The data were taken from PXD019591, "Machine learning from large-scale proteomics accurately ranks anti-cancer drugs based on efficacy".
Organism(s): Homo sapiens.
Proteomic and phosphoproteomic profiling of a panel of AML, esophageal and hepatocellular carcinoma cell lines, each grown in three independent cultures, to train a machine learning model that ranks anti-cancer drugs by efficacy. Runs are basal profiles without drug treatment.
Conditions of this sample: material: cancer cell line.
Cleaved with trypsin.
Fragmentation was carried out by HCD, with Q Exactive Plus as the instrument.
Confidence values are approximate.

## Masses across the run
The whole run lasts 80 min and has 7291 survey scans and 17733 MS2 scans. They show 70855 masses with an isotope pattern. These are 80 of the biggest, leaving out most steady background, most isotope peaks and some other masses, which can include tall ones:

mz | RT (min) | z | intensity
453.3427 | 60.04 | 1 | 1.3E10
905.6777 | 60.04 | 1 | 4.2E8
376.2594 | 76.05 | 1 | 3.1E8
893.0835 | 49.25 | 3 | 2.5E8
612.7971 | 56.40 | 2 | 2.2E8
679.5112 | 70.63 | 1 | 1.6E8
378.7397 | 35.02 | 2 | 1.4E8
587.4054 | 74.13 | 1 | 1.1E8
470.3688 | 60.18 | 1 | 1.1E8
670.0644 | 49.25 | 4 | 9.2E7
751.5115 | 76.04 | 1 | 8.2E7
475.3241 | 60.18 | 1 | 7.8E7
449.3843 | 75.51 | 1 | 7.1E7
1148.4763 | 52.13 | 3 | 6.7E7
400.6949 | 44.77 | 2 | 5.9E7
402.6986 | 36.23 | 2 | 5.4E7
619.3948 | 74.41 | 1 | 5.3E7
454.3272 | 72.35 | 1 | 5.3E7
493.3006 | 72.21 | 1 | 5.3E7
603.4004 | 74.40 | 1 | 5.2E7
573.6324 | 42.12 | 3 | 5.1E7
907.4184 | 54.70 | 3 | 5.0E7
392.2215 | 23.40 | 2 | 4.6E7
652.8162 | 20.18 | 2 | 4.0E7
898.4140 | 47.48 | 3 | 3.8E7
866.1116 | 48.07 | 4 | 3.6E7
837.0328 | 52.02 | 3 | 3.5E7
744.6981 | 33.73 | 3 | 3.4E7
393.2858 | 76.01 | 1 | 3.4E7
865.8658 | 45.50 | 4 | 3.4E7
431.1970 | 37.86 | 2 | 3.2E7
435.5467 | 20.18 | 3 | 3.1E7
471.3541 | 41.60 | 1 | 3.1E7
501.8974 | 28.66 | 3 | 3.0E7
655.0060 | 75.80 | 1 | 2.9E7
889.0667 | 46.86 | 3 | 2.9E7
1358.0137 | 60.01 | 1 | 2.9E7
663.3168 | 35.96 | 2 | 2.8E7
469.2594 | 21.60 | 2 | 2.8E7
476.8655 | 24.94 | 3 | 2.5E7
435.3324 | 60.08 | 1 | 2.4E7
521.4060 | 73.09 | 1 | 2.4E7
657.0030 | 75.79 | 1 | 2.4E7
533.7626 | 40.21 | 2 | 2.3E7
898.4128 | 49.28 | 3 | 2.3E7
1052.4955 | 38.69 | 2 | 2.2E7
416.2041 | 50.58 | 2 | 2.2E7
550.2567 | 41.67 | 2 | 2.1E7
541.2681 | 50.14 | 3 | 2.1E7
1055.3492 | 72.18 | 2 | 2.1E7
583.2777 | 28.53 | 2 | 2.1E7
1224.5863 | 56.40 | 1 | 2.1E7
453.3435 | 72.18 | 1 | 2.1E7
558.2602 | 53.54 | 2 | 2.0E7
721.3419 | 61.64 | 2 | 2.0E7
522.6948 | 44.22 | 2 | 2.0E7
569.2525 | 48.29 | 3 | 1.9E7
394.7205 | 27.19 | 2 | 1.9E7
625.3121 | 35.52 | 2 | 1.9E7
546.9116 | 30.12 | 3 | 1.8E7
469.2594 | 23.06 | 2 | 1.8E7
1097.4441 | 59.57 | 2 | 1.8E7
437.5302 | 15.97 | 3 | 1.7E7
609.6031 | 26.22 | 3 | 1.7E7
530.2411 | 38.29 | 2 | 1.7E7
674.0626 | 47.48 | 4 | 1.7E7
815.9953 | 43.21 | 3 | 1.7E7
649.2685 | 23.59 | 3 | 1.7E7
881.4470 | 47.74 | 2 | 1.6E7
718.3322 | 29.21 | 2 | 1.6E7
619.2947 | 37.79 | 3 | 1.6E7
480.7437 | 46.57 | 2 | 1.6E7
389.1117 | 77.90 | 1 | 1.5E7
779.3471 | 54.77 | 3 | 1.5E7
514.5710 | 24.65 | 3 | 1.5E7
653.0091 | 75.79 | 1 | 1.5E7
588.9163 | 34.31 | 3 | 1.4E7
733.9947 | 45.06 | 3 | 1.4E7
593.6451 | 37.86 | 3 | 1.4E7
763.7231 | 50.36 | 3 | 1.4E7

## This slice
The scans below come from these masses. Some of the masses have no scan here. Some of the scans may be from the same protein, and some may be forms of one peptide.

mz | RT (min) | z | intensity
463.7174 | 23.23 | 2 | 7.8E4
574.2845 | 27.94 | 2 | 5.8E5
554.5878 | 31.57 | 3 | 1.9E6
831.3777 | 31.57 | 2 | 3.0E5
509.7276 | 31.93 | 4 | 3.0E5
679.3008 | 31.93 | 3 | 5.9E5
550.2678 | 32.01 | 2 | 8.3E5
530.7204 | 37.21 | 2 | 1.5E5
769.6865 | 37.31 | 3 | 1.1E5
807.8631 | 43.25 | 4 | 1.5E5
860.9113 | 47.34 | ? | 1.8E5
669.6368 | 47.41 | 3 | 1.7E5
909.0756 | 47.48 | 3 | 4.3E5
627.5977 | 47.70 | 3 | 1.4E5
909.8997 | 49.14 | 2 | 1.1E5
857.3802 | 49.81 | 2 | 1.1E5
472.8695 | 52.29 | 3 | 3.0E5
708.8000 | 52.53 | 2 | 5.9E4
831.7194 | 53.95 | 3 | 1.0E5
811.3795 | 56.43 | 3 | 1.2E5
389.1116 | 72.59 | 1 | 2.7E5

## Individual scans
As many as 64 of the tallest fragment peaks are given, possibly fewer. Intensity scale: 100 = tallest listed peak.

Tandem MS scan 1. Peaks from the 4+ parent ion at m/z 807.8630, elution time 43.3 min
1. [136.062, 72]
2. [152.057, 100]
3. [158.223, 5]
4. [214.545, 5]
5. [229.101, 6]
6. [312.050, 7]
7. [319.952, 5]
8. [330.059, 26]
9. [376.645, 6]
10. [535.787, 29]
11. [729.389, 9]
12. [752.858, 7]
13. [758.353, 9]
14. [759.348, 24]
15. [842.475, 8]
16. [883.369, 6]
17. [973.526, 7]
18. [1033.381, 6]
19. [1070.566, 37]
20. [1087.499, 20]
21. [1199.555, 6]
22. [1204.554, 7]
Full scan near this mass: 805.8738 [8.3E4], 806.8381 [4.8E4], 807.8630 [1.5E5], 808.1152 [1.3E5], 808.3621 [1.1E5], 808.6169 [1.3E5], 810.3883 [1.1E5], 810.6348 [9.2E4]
Hits:
1. SPHS(+79.97)PSPIATPPSQSSSC(+57.02)SDAPMLSTVHSAK - 20%
2. SPHSPS(+79.97)PIATPPSQSSSC(+57.02)SDAPMLSTVHSAK - 20%
3. S(+79.97)PHSPSPIATPPSQSSSC(+57.02)SDAPMLSTVHSAK - 15%
The doubt is over which residue is modified.
From: Bcl-2-associated transcription factor 1 (BCLAF1, Q9NYF8), if the peptide is right
Explained peaks for the leading candidate: 376.645 b7-H2O^2; 535.787 y10^2; 729.389 y7; 842.475 y8; 883.369 b8; 1070.566 y10; 1087.499 y21^2

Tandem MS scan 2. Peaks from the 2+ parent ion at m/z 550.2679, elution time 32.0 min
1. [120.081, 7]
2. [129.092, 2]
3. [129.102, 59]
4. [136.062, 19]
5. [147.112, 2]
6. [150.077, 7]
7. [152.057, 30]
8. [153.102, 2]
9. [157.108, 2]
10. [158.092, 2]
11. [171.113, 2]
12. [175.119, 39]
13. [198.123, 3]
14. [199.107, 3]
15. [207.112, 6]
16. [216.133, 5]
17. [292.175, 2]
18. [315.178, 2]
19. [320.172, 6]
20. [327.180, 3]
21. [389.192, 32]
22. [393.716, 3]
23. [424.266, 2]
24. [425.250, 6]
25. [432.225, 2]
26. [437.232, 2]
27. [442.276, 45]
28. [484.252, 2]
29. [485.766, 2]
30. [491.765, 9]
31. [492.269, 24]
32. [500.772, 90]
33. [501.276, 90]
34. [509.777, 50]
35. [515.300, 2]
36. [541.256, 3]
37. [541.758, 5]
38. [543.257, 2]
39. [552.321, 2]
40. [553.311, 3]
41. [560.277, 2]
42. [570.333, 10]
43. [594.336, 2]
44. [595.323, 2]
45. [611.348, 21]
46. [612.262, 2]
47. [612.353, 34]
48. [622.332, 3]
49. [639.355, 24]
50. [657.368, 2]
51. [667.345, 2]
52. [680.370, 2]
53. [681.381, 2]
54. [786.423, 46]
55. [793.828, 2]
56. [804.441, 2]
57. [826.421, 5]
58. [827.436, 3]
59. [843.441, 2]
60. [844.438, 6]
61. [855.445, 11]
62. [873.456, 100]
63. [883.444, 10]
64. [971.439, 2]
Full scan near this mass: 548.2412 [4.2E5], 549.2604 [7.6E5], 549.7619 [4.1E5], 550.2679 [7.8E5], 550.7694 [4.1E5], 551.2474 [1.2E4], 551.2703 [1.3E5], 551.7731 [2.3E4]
Hits:
1. KSFS(+79.97)QPGLR - 99%
From: TBC1 domain family member 1 (TBC1D1, Q86TI0)
Explained peaks: 120.081 imm. F; 157.108 y1-H2O; 158.092 y1-NH3; 171.113 GL internal; 175.119 y1; 198.123 b2-H2O; 199.107 b2-NH3; 216.133 b2; 393.716 y7-H3PO4^2; 424.266 y4-H2O; 425.250 y4-NH3; 432.225 b4-H3PO4; 437.232 y8-H3PO4^2; 442.276 y4; 501.276 precursor-H3PO4^2; 541.256 precursor-H2O^2; 541.758 precursor-NH3^2; 553.311 y5-NH3; 560.277 b5-H3PO4; 570.333 y5; 639.355 y6-H3PO4; 786.423 y7-H3PO4; 827.436 b8-H3PO4; 873.456 y8-H3PO4; 971.439 y8

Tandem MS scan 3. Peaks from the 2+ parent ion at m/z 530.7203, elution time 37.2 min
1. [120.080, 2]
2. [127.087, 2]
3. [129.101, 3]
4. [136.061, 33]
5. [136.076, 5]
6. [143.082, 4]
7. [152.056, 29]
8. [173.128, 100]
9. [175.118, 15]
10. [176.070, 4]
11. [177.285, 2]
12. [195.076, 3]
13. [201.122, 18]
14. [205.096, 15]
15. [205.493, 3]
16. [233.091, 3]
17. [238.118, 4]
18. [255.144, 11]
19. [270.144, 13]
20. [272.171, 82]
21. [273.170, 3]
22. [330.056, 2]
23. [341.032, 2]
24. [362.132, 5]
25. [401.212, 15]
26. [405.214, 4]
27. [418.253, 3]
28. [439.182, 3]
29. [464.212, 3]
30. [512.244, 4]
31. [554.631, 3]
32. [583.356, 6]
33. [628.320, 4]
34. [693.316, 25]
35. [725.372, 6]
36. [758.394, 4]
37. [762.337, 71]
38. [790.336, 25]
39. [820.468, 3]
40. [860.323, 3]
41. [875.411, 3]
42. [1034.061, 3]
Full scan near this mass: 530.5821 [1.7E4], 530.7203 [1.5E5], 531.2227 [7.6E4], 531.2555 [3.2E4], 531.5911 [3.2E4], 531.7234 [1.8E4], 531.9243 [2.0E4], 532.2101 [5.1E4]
Hits:
1. SLS(+79.97)YEEPR - 99%
From: mRNA-decapping enzyme 1B (DCP1B, Q8IZD4)
Explained peaks: 136.076 imm. Y; 173.128 a2; 175.118 y1; 201.122 b2; 255.144 y2-NH3; 270.144 b3-H3PO4; 272.171 y2; 401.212 y3; 512.244 y4-H2O; 693.316 y5; 762.337 y6-H3PO4

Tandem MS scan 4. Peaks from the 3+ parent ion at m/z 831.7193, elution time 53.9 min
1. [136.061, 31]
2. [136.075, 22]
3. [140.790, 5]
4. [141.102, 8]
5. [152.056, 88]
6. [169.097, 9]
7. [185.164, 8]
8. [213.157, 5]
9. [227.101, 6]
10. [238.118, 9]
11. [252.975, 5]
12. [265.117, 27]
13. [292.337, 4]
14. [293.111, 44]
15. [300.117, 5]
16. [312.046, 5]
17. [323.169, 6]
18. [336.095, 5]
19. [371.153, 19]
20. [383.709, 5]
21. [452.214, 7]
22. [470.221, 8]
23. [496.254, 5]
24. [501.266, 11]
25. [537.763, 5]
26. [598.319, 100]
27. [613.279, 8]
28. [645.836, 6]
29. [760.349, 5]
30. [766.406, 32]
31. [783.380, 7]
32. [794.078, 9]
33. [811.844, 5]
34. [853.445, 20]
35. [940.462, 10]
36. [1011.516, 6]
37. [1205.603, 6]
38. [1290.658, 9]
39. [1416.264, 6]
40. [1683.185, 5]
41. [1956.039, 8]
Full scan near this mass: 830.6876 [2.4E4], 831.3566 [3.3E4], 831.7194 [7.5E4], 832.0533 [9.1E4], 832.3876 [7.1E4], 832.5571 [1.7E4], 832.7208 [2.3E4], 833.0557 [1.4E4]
Hits:
1. YETPSDAIEVIS(+79.97)PASSPAPPQEK - 90%
From: Nuclear receptor corepressor 1 (NCOR1, O75376)
Explained peaks: 136.075 imm. Y; 141.102 PA-CO internal; 169.097 PA internal; 185.164 VI-CO internal; 213.157 VI internal; 265.117 a2; 293.111 b2; 300.117 PSD internal; 323.169 PPQ internal; 336.095 S(+79.97)PA internal; 371.153 PSDA internal; 383.709 y7^2; 452.214 PPQE internal; 501.266 y4; 598.319 y5; 613.279 PSDAIE internal; 645.836 y13-H3PO4^2; 766.406 y7; 853.445 y8; 940.462 y9; 1011.516 y10; 1290.658 y13-H3PO4

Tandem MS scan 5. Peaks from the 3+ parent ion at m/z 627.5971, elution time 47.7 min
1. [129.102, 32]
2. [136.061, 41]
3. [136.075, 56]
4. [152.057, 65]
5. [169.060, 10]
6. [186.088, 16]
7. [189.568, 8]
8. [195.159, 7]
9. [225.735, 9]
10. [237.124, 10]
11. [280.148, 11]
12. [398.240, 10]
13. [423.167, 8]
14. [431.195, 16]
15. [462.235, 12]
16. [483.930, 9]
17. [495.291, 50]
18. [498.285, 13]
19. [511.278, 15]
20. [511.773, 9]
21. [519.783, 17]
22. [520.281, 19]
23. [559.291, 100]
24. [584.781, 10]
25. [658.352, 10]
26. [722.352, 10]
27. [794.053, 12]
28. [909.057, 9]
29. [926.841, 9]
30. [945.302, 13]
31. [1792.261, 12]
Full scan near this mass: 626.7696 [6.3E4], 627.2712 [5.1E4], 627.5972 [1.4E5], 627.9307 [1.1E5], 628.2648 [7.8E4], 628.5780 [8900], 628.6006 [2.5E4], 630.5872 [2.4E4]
Hits:
1. GQESEY(+79.97)GNITYPPAM(+15.99)K - 50%
2. GQES(+79.97)EYGNITYPPAM(+15.99)K - 25%
3. GQESEYGNIT(+79.97)YPPAM(+15.99)K - 15%
The doubt is over which residue is modified.
From: Tyrosine-protein phosphatase non-receptor type 6 (PTPN6, P29350)
Explained peaks for the leading candidate: 129.102 y1-H2O; 136.075 imm. Y; 169.060 b2-NH3; 186.088 b2; 280.148 y5^2; 398.240 y4-CH4SO; 462.235 y4; 495.291 y5-CH4SO; 559.291 y5; 658.352 y6-CH4SO; 722.352 y6; 945.302 b8

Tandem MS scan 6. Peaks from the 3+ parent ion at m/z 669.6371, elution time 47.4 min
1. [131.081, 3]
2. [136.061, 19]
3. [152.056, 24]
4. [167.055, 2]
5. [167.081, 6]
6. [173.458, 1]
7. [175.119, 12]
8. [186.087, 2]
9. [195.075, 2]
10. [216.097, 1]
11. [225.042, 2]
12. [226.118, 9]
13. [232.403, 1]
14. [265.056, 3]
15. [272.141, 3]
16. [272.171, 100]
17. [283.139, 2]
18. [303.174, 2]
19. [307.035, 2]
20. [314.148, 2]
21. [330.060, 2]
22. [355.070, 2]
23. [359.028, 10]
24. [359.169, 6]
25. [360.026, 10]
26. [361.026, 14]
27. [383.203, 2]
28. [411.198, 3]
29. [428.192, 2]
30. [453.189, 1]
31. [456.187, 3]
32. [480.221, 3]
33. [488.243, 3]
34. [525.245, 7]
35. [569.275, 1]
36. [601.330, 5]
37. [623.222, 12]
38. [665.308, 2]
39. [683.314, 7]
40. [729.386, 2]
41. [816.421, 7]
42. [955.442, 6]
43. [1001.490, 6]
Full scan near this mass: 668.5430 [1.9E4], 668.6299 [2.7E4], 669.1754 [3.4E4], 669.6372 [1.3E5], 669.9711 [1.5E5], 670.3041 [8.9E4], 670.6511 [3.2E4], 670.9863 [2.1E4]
Hits:
1. SAPS(+79.97)PFNPQGQSQITDPR - 75%
2. S(+79.97)APSPFNPQGQSQITDPR - 25%
The doubt is over which residue is modified.
From: Isoform 3 of Runt-related transcription factor 2 (RUNX2, Q13950-3) (or a close relative)
Explained peaks for the leading candidate: 131.081 a2; 175.119 y1; 186.087 QG internal; 216.097 QS internal; 226.118 PQ internal; 265.056 PS(+79.97) internal; 272.171 y2; 283.139 PQG internal; 359.169 PFN internal; 411.198 PQGQ internal; 488.243 y4; 569.275 b6-H3PO4; 601.330 y5; 623.222 PS(+79.97)PFN internal; 683.314 b7-H3PO4; 729.386 y6; 816.421 y7; 1001.490 y9

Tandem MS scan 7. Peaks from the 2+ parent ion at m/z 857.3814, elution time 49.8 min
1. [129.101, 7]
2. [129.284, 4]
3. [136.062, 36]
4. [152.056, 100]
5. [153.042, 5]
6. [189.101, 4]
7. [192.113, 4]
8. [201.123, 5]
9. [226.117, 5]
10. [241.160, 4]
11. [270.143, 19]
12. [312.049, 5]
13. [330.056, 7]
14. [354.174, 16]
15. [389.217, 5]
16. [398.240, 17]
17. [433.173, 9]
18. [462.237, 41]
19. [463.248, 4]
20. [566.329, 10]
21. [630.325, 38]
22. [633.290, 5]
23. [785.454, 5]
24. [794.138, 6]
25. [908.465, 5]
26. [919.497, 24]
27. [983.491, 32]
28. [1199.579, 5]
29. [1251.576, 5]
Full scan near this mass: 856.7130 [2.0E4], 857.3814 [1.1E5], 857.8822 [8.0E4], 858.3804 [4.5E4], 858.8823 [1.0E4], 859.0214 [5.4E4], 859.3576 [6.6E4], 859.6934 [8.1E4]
Hits:
1. SLS(+79.97)FSEPQQPAPAM(+15.99)K - 70%
2. SLSFS(+79.97)EPQQPAPAM(+15.99)K - 15%
3. S(+79.97)LSFSEPQQPAPAM(+15.99)K - 10%
The doubt is over which residue is modified.
From: Zinc finger protein 395 (ZNF395, Q9H8N7)
Explained peaks for the leading candidate: 129.101 y1-H2O; 201.123 b2; 270.143 b3-H3PO4; 354.174 PQQ internal; 398.240 y4-CH4SO; 462.237 y4; 566.329 y6-CH4SO; 630.325 y6; 633.290 b6-H3PO4; 919.497 y9-CH4SO; 983.491 y9; 1199.579 y11

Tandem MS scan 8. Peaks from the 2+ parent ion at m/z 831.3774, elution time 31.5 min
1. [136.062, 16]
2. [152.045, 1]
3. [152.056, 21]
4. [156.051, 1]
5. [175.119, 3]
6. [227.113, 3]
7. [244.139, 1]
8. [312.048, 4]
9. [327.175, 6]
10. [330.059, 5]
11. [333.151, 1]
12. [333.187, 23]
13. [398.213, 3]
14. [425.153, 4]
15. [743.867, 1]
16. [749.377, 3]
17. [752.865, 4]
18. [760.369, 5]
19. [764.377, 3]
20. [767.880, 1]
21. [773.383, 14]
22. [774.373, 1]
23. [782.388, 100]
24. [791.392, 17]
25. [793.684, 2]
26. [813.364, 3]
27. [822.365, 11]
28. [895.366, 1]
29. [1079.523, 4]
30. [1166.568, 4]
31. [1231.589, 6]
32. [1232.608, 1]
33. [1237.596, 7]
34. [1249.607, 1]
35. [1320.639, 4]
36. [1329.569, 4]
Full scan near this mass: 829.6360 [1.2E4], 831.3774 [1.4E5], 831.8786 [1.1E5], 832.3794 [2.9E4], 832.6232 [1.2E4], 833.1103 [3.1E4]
Hits:
1. SRT(+79.97)ASGSSVTSLDGTR - 90%
From: Protein NDRG1 (NDRG1, Q92597)
Explained peaks: 175.119 y1; 227.113 b2-NH3; 244.139 b2; 327.175 b3-H3PO4; 333.187 y3; 398.213 b4-H3PO4; 425.153 b3; 749.377 y7; 782.388 precursor-H3PO4^2; 822.365 precursor-H2O^2; 895.366 b9-H2O; 1079.523 y11; 1166.568 y12; 1231.589 b13-H3PO4; 1237.596 y13; 1320.639 y14-H3PO4; 1329.569 b13

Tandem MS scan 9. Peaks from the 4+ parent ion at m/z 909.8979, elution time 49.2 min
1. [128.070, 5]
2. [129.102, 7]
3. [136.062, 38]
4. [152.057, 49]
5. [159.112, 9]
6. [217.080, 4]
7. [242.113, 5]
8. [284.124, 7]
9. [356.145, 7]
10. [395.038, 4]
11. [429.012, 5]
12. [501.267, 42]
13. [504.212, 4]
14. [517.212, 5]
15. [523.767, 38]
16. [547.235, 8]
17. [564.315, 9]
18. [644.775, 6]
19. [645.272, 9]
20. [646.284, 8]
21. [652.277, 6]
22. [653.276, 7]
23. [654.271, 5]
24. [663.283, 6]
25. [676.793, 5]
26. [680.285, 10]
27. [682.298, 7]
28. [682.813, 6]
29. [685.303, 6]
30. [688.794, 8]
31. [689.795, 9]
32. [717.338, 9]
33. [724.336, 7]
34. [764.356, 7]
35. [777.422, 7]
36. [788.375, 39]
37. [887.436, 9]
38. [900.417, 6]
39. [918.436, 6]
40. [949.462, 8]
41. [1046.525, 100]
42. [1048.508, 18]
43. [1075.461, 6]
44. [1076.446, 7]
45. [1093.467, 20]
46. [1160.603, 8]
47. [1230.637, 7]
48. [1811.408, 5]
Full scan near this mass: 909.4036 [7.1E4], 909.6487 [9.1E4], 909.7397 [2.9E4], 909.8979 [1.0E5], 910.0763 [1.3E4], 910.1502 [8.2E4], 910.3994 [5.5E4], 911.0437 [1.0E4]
Hits:
1. ENENIHNQNPEELC(+57.02)TS(+79.97)PTLMTSQVASEPGEAK with an M+2 precursor - 35%
2. ENENIHNQNPEELC(+57.02)TSPTLMTS(+79.97)QVASEPGEAK with an M+2 precursor - 5%
3. ENENIHNQNPEELC(+57.02)TSPTLMT(+79.97)SQVASEPGEAK with an M+2 precursor - 5%
4. ENENIHNQNPEELC(+57.02)T(+79.97)SPTLMTSQVASEPGEAK with an M+2 precursor - 5%
The doubt is over which residue is modified.
From: Bridging integrator 2 (BIN2, Q9UBW5), if the peptide is right
Explained peaks for the leading candidate: 129.102 y1-H2O; 284.124 EPG internal; 356.145 PEE internal; 501.267 y5; 504.212 ELC(+57.02)T internal; 547.235 b9^2; 717.338 y7; 788.375 y8; 887.436 y9; 1075.461 b9-H2O; 1076.446 b9-NH3; 1093.467 b9

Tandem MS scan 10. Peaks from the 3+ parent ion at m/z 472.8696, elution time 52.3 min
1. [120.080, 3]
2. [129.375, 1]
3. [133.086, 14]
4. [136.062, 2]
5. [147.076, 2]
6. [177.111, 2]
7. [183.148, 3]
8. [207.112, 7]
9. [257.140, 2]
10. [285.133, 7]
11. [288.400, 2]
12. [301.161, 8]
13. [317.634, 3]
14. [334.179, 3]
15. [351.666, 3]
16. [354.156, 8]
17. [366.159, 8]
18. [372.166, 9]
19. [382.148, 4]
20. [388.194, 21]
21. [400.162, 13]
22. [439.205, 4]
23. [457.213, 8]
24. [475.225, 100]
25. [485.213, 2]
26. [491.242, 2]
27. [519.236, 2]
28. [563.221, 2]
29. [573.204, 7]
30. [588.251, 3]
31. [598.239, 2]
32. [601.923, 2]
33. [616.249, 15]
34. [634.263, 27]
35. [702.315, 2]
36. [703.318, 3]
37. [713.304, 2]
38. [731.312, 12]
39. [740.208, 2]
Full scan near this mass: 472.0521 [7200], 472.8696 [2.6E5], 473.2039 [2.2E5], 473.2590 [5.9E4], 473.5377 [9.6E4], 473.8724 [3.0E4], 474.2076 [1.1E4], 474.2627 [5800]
Hits:
1. SFHFDPLSSGS(+79.97)R - 90%
2. SFHFDPLSS(+79.97)GSR - 10%
The doubt is over which residue is modified.
From: Palmitoyltransferase ZDHHC5 (ZDHHC5, Q9C0B5)
Explained peaks for the leading candidate: 120.080 imm. F; 207.112 a2; 257.140 FH-CO internal; 285.133 FH internal; 301.161 y3-H3PO4; 317.634 b5^2; 354.156 b3-H2O; 366.159 b6^2; 372.166 b3; 388.194 y4-H3PO4; 400.162 HFD internal; 457.213 b8-H2O^2; 475.225 y5-H3PO4; 491.242 a4; 519.236 b4; 573.204 y5; 616.249 b5-H2O; 634.263 b5; 703.318 a6; 713.304 b6-H2O; 731.312 b6

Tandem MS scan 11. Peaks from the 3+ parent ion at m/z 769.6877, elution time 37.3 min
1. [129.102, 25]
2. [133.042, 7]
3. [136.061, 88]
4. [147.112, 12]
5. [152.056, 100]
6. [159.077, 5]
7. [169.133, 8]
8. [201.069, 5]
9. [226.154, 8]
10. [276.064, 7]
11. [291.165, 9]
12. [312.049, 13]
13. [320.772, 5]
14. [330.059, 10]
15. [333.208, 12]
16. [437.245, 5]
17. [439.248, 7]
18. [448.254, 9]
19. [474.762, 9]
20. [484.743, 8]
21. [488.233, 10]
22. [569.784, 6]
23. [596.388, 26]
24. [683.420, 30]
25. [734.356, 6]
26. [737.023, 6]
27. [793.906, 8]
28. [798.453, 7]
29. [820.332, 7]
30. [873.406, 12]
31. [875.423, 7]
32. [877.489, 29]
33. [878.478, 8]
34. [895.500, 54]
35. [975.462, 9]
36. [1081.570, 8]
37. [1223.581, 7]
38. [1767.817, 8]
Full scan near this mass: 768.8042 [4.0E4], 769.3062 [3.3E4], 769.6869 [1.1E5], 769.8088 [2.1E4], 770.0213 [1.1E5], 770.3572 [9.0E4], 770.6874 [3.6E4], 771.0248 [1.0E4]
Hits:
1. KPES(+79.97)PYGNLC(+57.02)DAPDSPRPVK - 70%
2. KPESPYGNLC(+57.02)DAPDS(+79.97)PRPVK - 15%
The doubt is over which residue is modified.
From: A-kinase anchor protein 11 (AKAP11, Q9UKA4)
Explained peaks for the leading candidate: 129.102 y1-H2O; 133.042 imm. C(cam); 147.112 y1; 226.154 b2; 276.064 C(+57.02)D internal; 333.208 y6-H2O^2; 439.248 y8-H2O^2; 448.254 y8^2; 474.762 y9-H2O^2; 484.743 b9-H3PO4^2; 596.388 y5; 683.420 y6; 737.023 precursor-H3PO4^3; 798.453 y7; 877.489 y8-H2O; 878.478 y8-NH3; 895.500 y8; 1081.570 y10; 1223.581 y11-H2O

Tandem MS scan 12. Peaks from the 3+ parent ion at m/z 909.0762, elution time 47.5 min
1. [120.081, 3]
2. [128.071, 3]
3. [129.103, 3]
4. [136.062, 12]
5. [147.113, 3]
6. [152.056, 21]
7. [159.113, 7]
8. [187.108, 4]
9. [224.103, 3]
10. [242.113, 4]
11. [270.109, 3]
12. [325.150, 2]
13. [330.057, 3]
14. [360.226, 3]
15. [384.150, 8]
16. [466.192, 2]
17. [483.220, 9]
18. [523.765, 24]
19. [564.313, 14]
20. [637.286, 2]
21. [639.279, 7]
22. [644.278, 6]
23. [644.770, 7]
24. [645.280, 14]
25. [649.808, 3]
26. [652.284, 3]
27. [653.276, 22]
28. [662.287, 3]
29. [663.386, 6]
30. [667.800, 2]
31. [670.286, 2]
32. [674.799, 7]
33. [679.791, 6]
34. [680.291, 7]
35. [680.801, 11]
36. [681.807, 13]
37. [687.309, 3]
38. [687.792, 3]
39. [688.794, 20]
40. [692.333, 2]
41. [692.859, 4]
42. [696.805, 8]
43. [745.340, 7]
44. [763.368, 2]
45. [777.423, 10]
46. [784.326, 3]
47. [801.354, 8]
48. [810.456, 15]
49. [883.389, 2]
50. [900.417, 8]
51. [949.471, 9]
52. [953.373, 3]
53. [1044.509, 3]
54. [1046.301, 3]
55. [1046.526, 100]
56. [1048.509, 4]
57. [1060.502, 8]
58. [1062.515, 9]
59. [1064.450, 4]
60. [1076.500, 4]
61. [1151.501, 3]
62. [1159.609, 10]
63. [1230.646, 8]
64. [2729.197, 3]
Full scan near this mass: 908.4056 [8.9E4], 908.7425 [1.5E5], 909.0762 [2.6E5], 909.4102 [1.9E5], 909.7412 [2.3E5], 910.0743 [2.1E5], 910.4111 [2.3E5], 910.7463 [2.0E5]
Hits: unidentified

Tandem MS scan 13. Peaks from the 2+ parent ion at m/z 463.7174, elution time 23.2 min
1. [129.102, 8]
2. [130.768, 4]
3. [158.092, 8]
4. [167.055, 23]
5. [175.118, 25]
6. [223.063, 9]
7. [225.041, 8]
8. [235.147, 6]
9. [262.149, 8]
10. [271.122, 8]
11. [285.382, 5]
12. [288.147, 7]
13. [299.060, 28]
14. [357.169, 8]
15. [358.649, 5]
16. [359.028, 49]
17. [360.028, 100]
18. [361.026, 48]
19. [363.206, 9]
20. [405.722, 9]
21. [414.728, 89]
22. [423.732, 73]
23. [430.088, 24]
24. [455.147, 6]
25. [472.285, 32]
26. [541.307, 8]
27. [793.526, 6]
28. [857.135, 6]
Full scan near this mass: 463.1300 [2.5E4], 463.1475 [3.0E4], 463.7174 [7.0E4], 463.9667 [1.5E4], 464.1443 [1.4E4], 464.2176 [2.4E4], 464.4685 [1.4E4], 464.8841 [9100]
Hits:
1. MRS(+79.97)PISR - 99%
From: E3 ubiquitin-protein ligase RBBP6 (RBBP6, Q7Z6E9)
Explained peaks: 158.092 y1-NH3; 175.118 y1; 262.149 y2; 271.122 b2-NH3; 288.147 b2; 357.169 b3-H3PO4; 414.728 precursor-H3PO4^2; 455.147 b3; 472.285 y4; 541.307 y5-H3PO4

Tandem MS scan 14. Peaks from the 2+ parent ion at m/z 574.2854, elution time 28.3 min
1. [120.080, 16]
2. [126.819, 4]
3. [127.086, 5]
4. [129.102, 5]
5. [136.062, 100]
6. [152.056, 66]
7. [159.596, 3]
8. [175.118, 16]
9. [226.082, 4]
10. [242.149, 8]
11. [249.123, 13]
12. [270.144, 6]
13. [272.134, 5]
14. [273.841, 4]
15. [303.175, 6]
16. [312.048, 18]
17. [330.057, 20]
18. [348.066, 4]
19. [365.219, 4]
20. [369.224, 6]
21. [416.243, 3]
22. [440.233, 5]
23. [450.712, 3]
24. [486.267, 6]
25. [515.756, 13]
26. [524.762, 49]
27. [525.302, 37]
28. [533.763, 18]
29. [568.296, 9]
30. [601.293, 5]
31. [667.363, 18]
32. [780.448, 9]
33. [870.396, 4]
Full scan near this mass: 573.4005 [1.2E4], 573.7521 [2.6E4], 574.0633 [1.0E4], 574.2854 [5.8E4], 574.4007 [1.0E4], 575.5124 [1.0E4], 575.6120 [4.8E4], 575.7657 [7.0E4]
Hits:
1. S(+79.97)SILVQHQR - 75%
2. SS(+79.97)ILVQHQR - 20%
The doubt is over which residue is modified.
From: Zinc finger protein 24 (ZNF24, P17028)
Explained peaks for the leading candidate: 175.118 y1; 270.144 b3-H3PO4; 303.175 y2; 440.233 y3; 525.302 precursor-H3PO4^2; 568.296 y4; 667.363 y5; 780.448 y6

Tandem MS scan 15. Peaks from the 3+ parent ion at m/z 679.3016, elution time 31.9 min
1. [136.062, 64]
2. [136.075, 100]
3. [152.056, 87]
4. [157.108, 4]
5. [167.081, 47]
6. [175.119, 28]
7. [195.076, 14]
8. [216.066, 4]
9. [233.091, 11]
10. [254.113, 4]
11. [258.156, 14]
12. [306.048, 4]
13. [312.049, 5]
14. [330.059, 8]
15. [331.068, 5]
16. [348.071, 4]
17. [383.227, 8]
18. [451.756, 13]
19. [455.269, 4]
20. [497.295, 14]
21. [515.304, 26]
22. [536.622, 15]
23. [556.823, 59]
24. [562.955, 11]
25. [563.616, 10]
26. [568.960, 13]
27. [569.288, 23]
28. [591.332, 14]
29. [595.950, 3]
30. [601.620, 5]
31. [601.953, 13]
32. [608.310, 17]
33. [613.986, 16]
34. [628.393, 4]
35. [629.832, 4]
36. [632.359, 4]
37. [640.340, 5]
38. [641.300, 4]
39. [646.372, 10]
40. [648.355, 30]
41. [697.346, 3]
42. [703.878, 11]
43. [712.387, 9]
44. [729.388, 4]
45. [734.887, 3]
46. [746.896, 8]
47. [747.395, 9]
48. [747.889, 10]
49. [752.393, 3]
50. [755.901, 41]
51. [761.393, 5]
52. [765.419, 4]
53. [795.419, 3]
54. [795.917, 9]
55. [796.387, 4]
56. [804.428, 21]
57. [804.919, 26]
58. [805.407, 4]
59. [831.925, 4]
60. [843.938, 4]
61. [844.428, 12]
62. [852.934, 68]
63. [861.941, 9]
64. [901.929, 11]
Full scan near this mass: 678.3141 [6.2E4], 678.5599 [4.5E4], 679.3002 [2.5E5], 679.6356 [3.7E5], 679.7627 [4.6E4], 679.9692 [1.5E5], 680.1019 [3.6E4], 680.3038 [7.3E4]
Hits:
1. YS(+79.97)PSQNS(+79.97)PIHHIPSRR - 95%
From: Bcl-2-associated transcription factor 1 (BCLAF1, Q9NYF8)
Explained peaks: 136.075 imm. Y; 157.108 y1-H2O; 175.119 y1; 233.091 b2-H3PO4; 258.156 y4^2; 331.068 b2; 383.227 y6^2; 451.756 y7^2; 497.295 y4-H2O; 515.304 y4; 556.823 y9^2; 591.332 y10-H3PO4^2; 628.393 y5; 648.355 y11-H3PO4^2; 697.346 y11^2; 712.387 y12-H3PO4^2; 755.901 y13-H3PO4^2; 804.428 y14-H3PO4^2

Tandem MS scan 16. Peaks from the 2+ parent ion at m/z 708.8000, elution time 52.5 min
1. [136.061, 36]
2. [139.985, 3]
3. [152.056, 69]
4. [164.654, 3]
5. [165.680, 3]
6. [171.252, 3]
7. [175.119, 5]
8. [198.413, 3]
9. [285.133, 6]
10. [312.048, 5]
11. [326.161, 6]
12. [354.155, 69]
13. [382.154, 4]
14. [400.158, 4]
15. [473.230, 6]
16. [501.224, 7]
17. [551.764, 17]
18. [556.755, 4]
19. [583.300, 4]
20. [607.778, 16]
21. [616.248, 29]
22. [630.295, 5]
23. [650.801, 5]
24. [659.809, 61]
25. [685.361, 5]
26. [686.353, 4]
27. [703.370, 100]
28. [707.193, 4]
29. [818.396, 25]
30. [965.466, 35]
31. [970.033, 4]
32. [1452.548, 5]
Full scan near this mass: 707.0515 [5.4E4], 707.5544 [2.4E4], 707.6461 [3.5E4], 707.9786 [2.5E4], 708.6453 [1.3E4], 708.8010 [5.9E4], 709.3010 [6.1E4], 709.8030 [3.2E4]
Hits:
1. S(+79.97)FHFDPLSSGSR - 90%
From: Palmitoyltransferase ZDHHC5 (ZDHHC5, Q9C0B5)
Explained peaks: 175.119 y1; 285.133 FH internal; 354.155 b3-H3PO4; 400.158 HFD internal; 501.224 b4-H3PO4; 551.764 y10^2; 616.248 b5-H3PO4; 659.809 precursor-H3PO4^2; 685.361 y7-H2O; 703.370 y7; 818.396 y8; 965.466 y9

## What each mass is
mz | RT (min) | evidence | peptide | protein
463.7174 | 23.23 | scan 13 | MRS(+79.97)PISR | RBBP6
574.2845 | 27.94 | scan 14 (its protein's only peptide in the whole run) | S(+79.97)SILVQHQR (site uncertain) | ZNF24 (rests on one peptide)
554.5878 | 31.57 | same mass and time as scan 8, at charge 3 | SRT(+79.97)ASGSSVTSLDGTR | NDRG1
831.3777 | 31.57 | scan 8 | SRT(+79.97)ASGSSVTSLDGTR | NDRG1
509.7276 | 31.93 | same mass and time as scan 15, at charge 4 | YS(+79.97)PSQNS(+79.97)PIHHIPSRR | BCLAF1
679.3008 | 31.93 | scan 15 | YS(+79.97)PSQNS(+79.97)PIHHIPSRR | BCLAF1
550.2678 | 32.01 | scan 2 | KSFS(+79.97)QPGLR | TBC1D1
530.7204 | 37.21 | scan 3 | SLS(+79.97)YEEPR | DCP1B
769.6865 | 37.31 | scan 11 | KPES(+79.97)PYGNLC(+57.02)DAPDSPRPVK (site uncertain) | AKAP11
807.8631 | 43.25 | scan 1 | SPHS(+79.97)PSPIATPPSQSSSC(+57.02)SDAPMLSTVHSAK (only a guess) | BCLAF1, if the peptide is right
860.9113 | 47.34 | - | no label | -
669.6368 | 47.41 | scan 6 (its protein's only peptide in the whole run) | SAPS(+79.97)PFNPQGQSQITDPR (site uncertain) | RUNX2 (or a close relative) (rests on one peptide)
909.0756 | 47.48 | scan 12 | no label | -
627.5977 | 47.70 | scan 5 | GQESEY(+79.97)GNITYPPAM(+15.99)K (site uncertain) | PTPN6
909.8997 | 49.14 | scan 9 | ENENIHNQNPEELC(+57.02)TS(+79.97)PTLMTSQVASEPGEAK with an M+2 precursor (only a guess) | BIN2, if the peptide is right
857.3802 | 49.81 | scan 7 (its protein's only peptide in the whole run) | SLS(+79.97)FSEPQQPAPAM(+15.99)K (site uncertain) | ZNF395 (rests on one peptide)
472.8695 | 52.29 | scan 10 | SFHFDPLSSGS(+79.97)R (site uncertain) | ZDHHC5
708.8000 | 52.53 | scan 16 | S(+79.97)FHFDPLSSGSR | ZDHHC5
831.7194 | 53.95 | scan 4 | YETPSDAIEVIS(+79.97)PASSPAPPQEK | NCOR1
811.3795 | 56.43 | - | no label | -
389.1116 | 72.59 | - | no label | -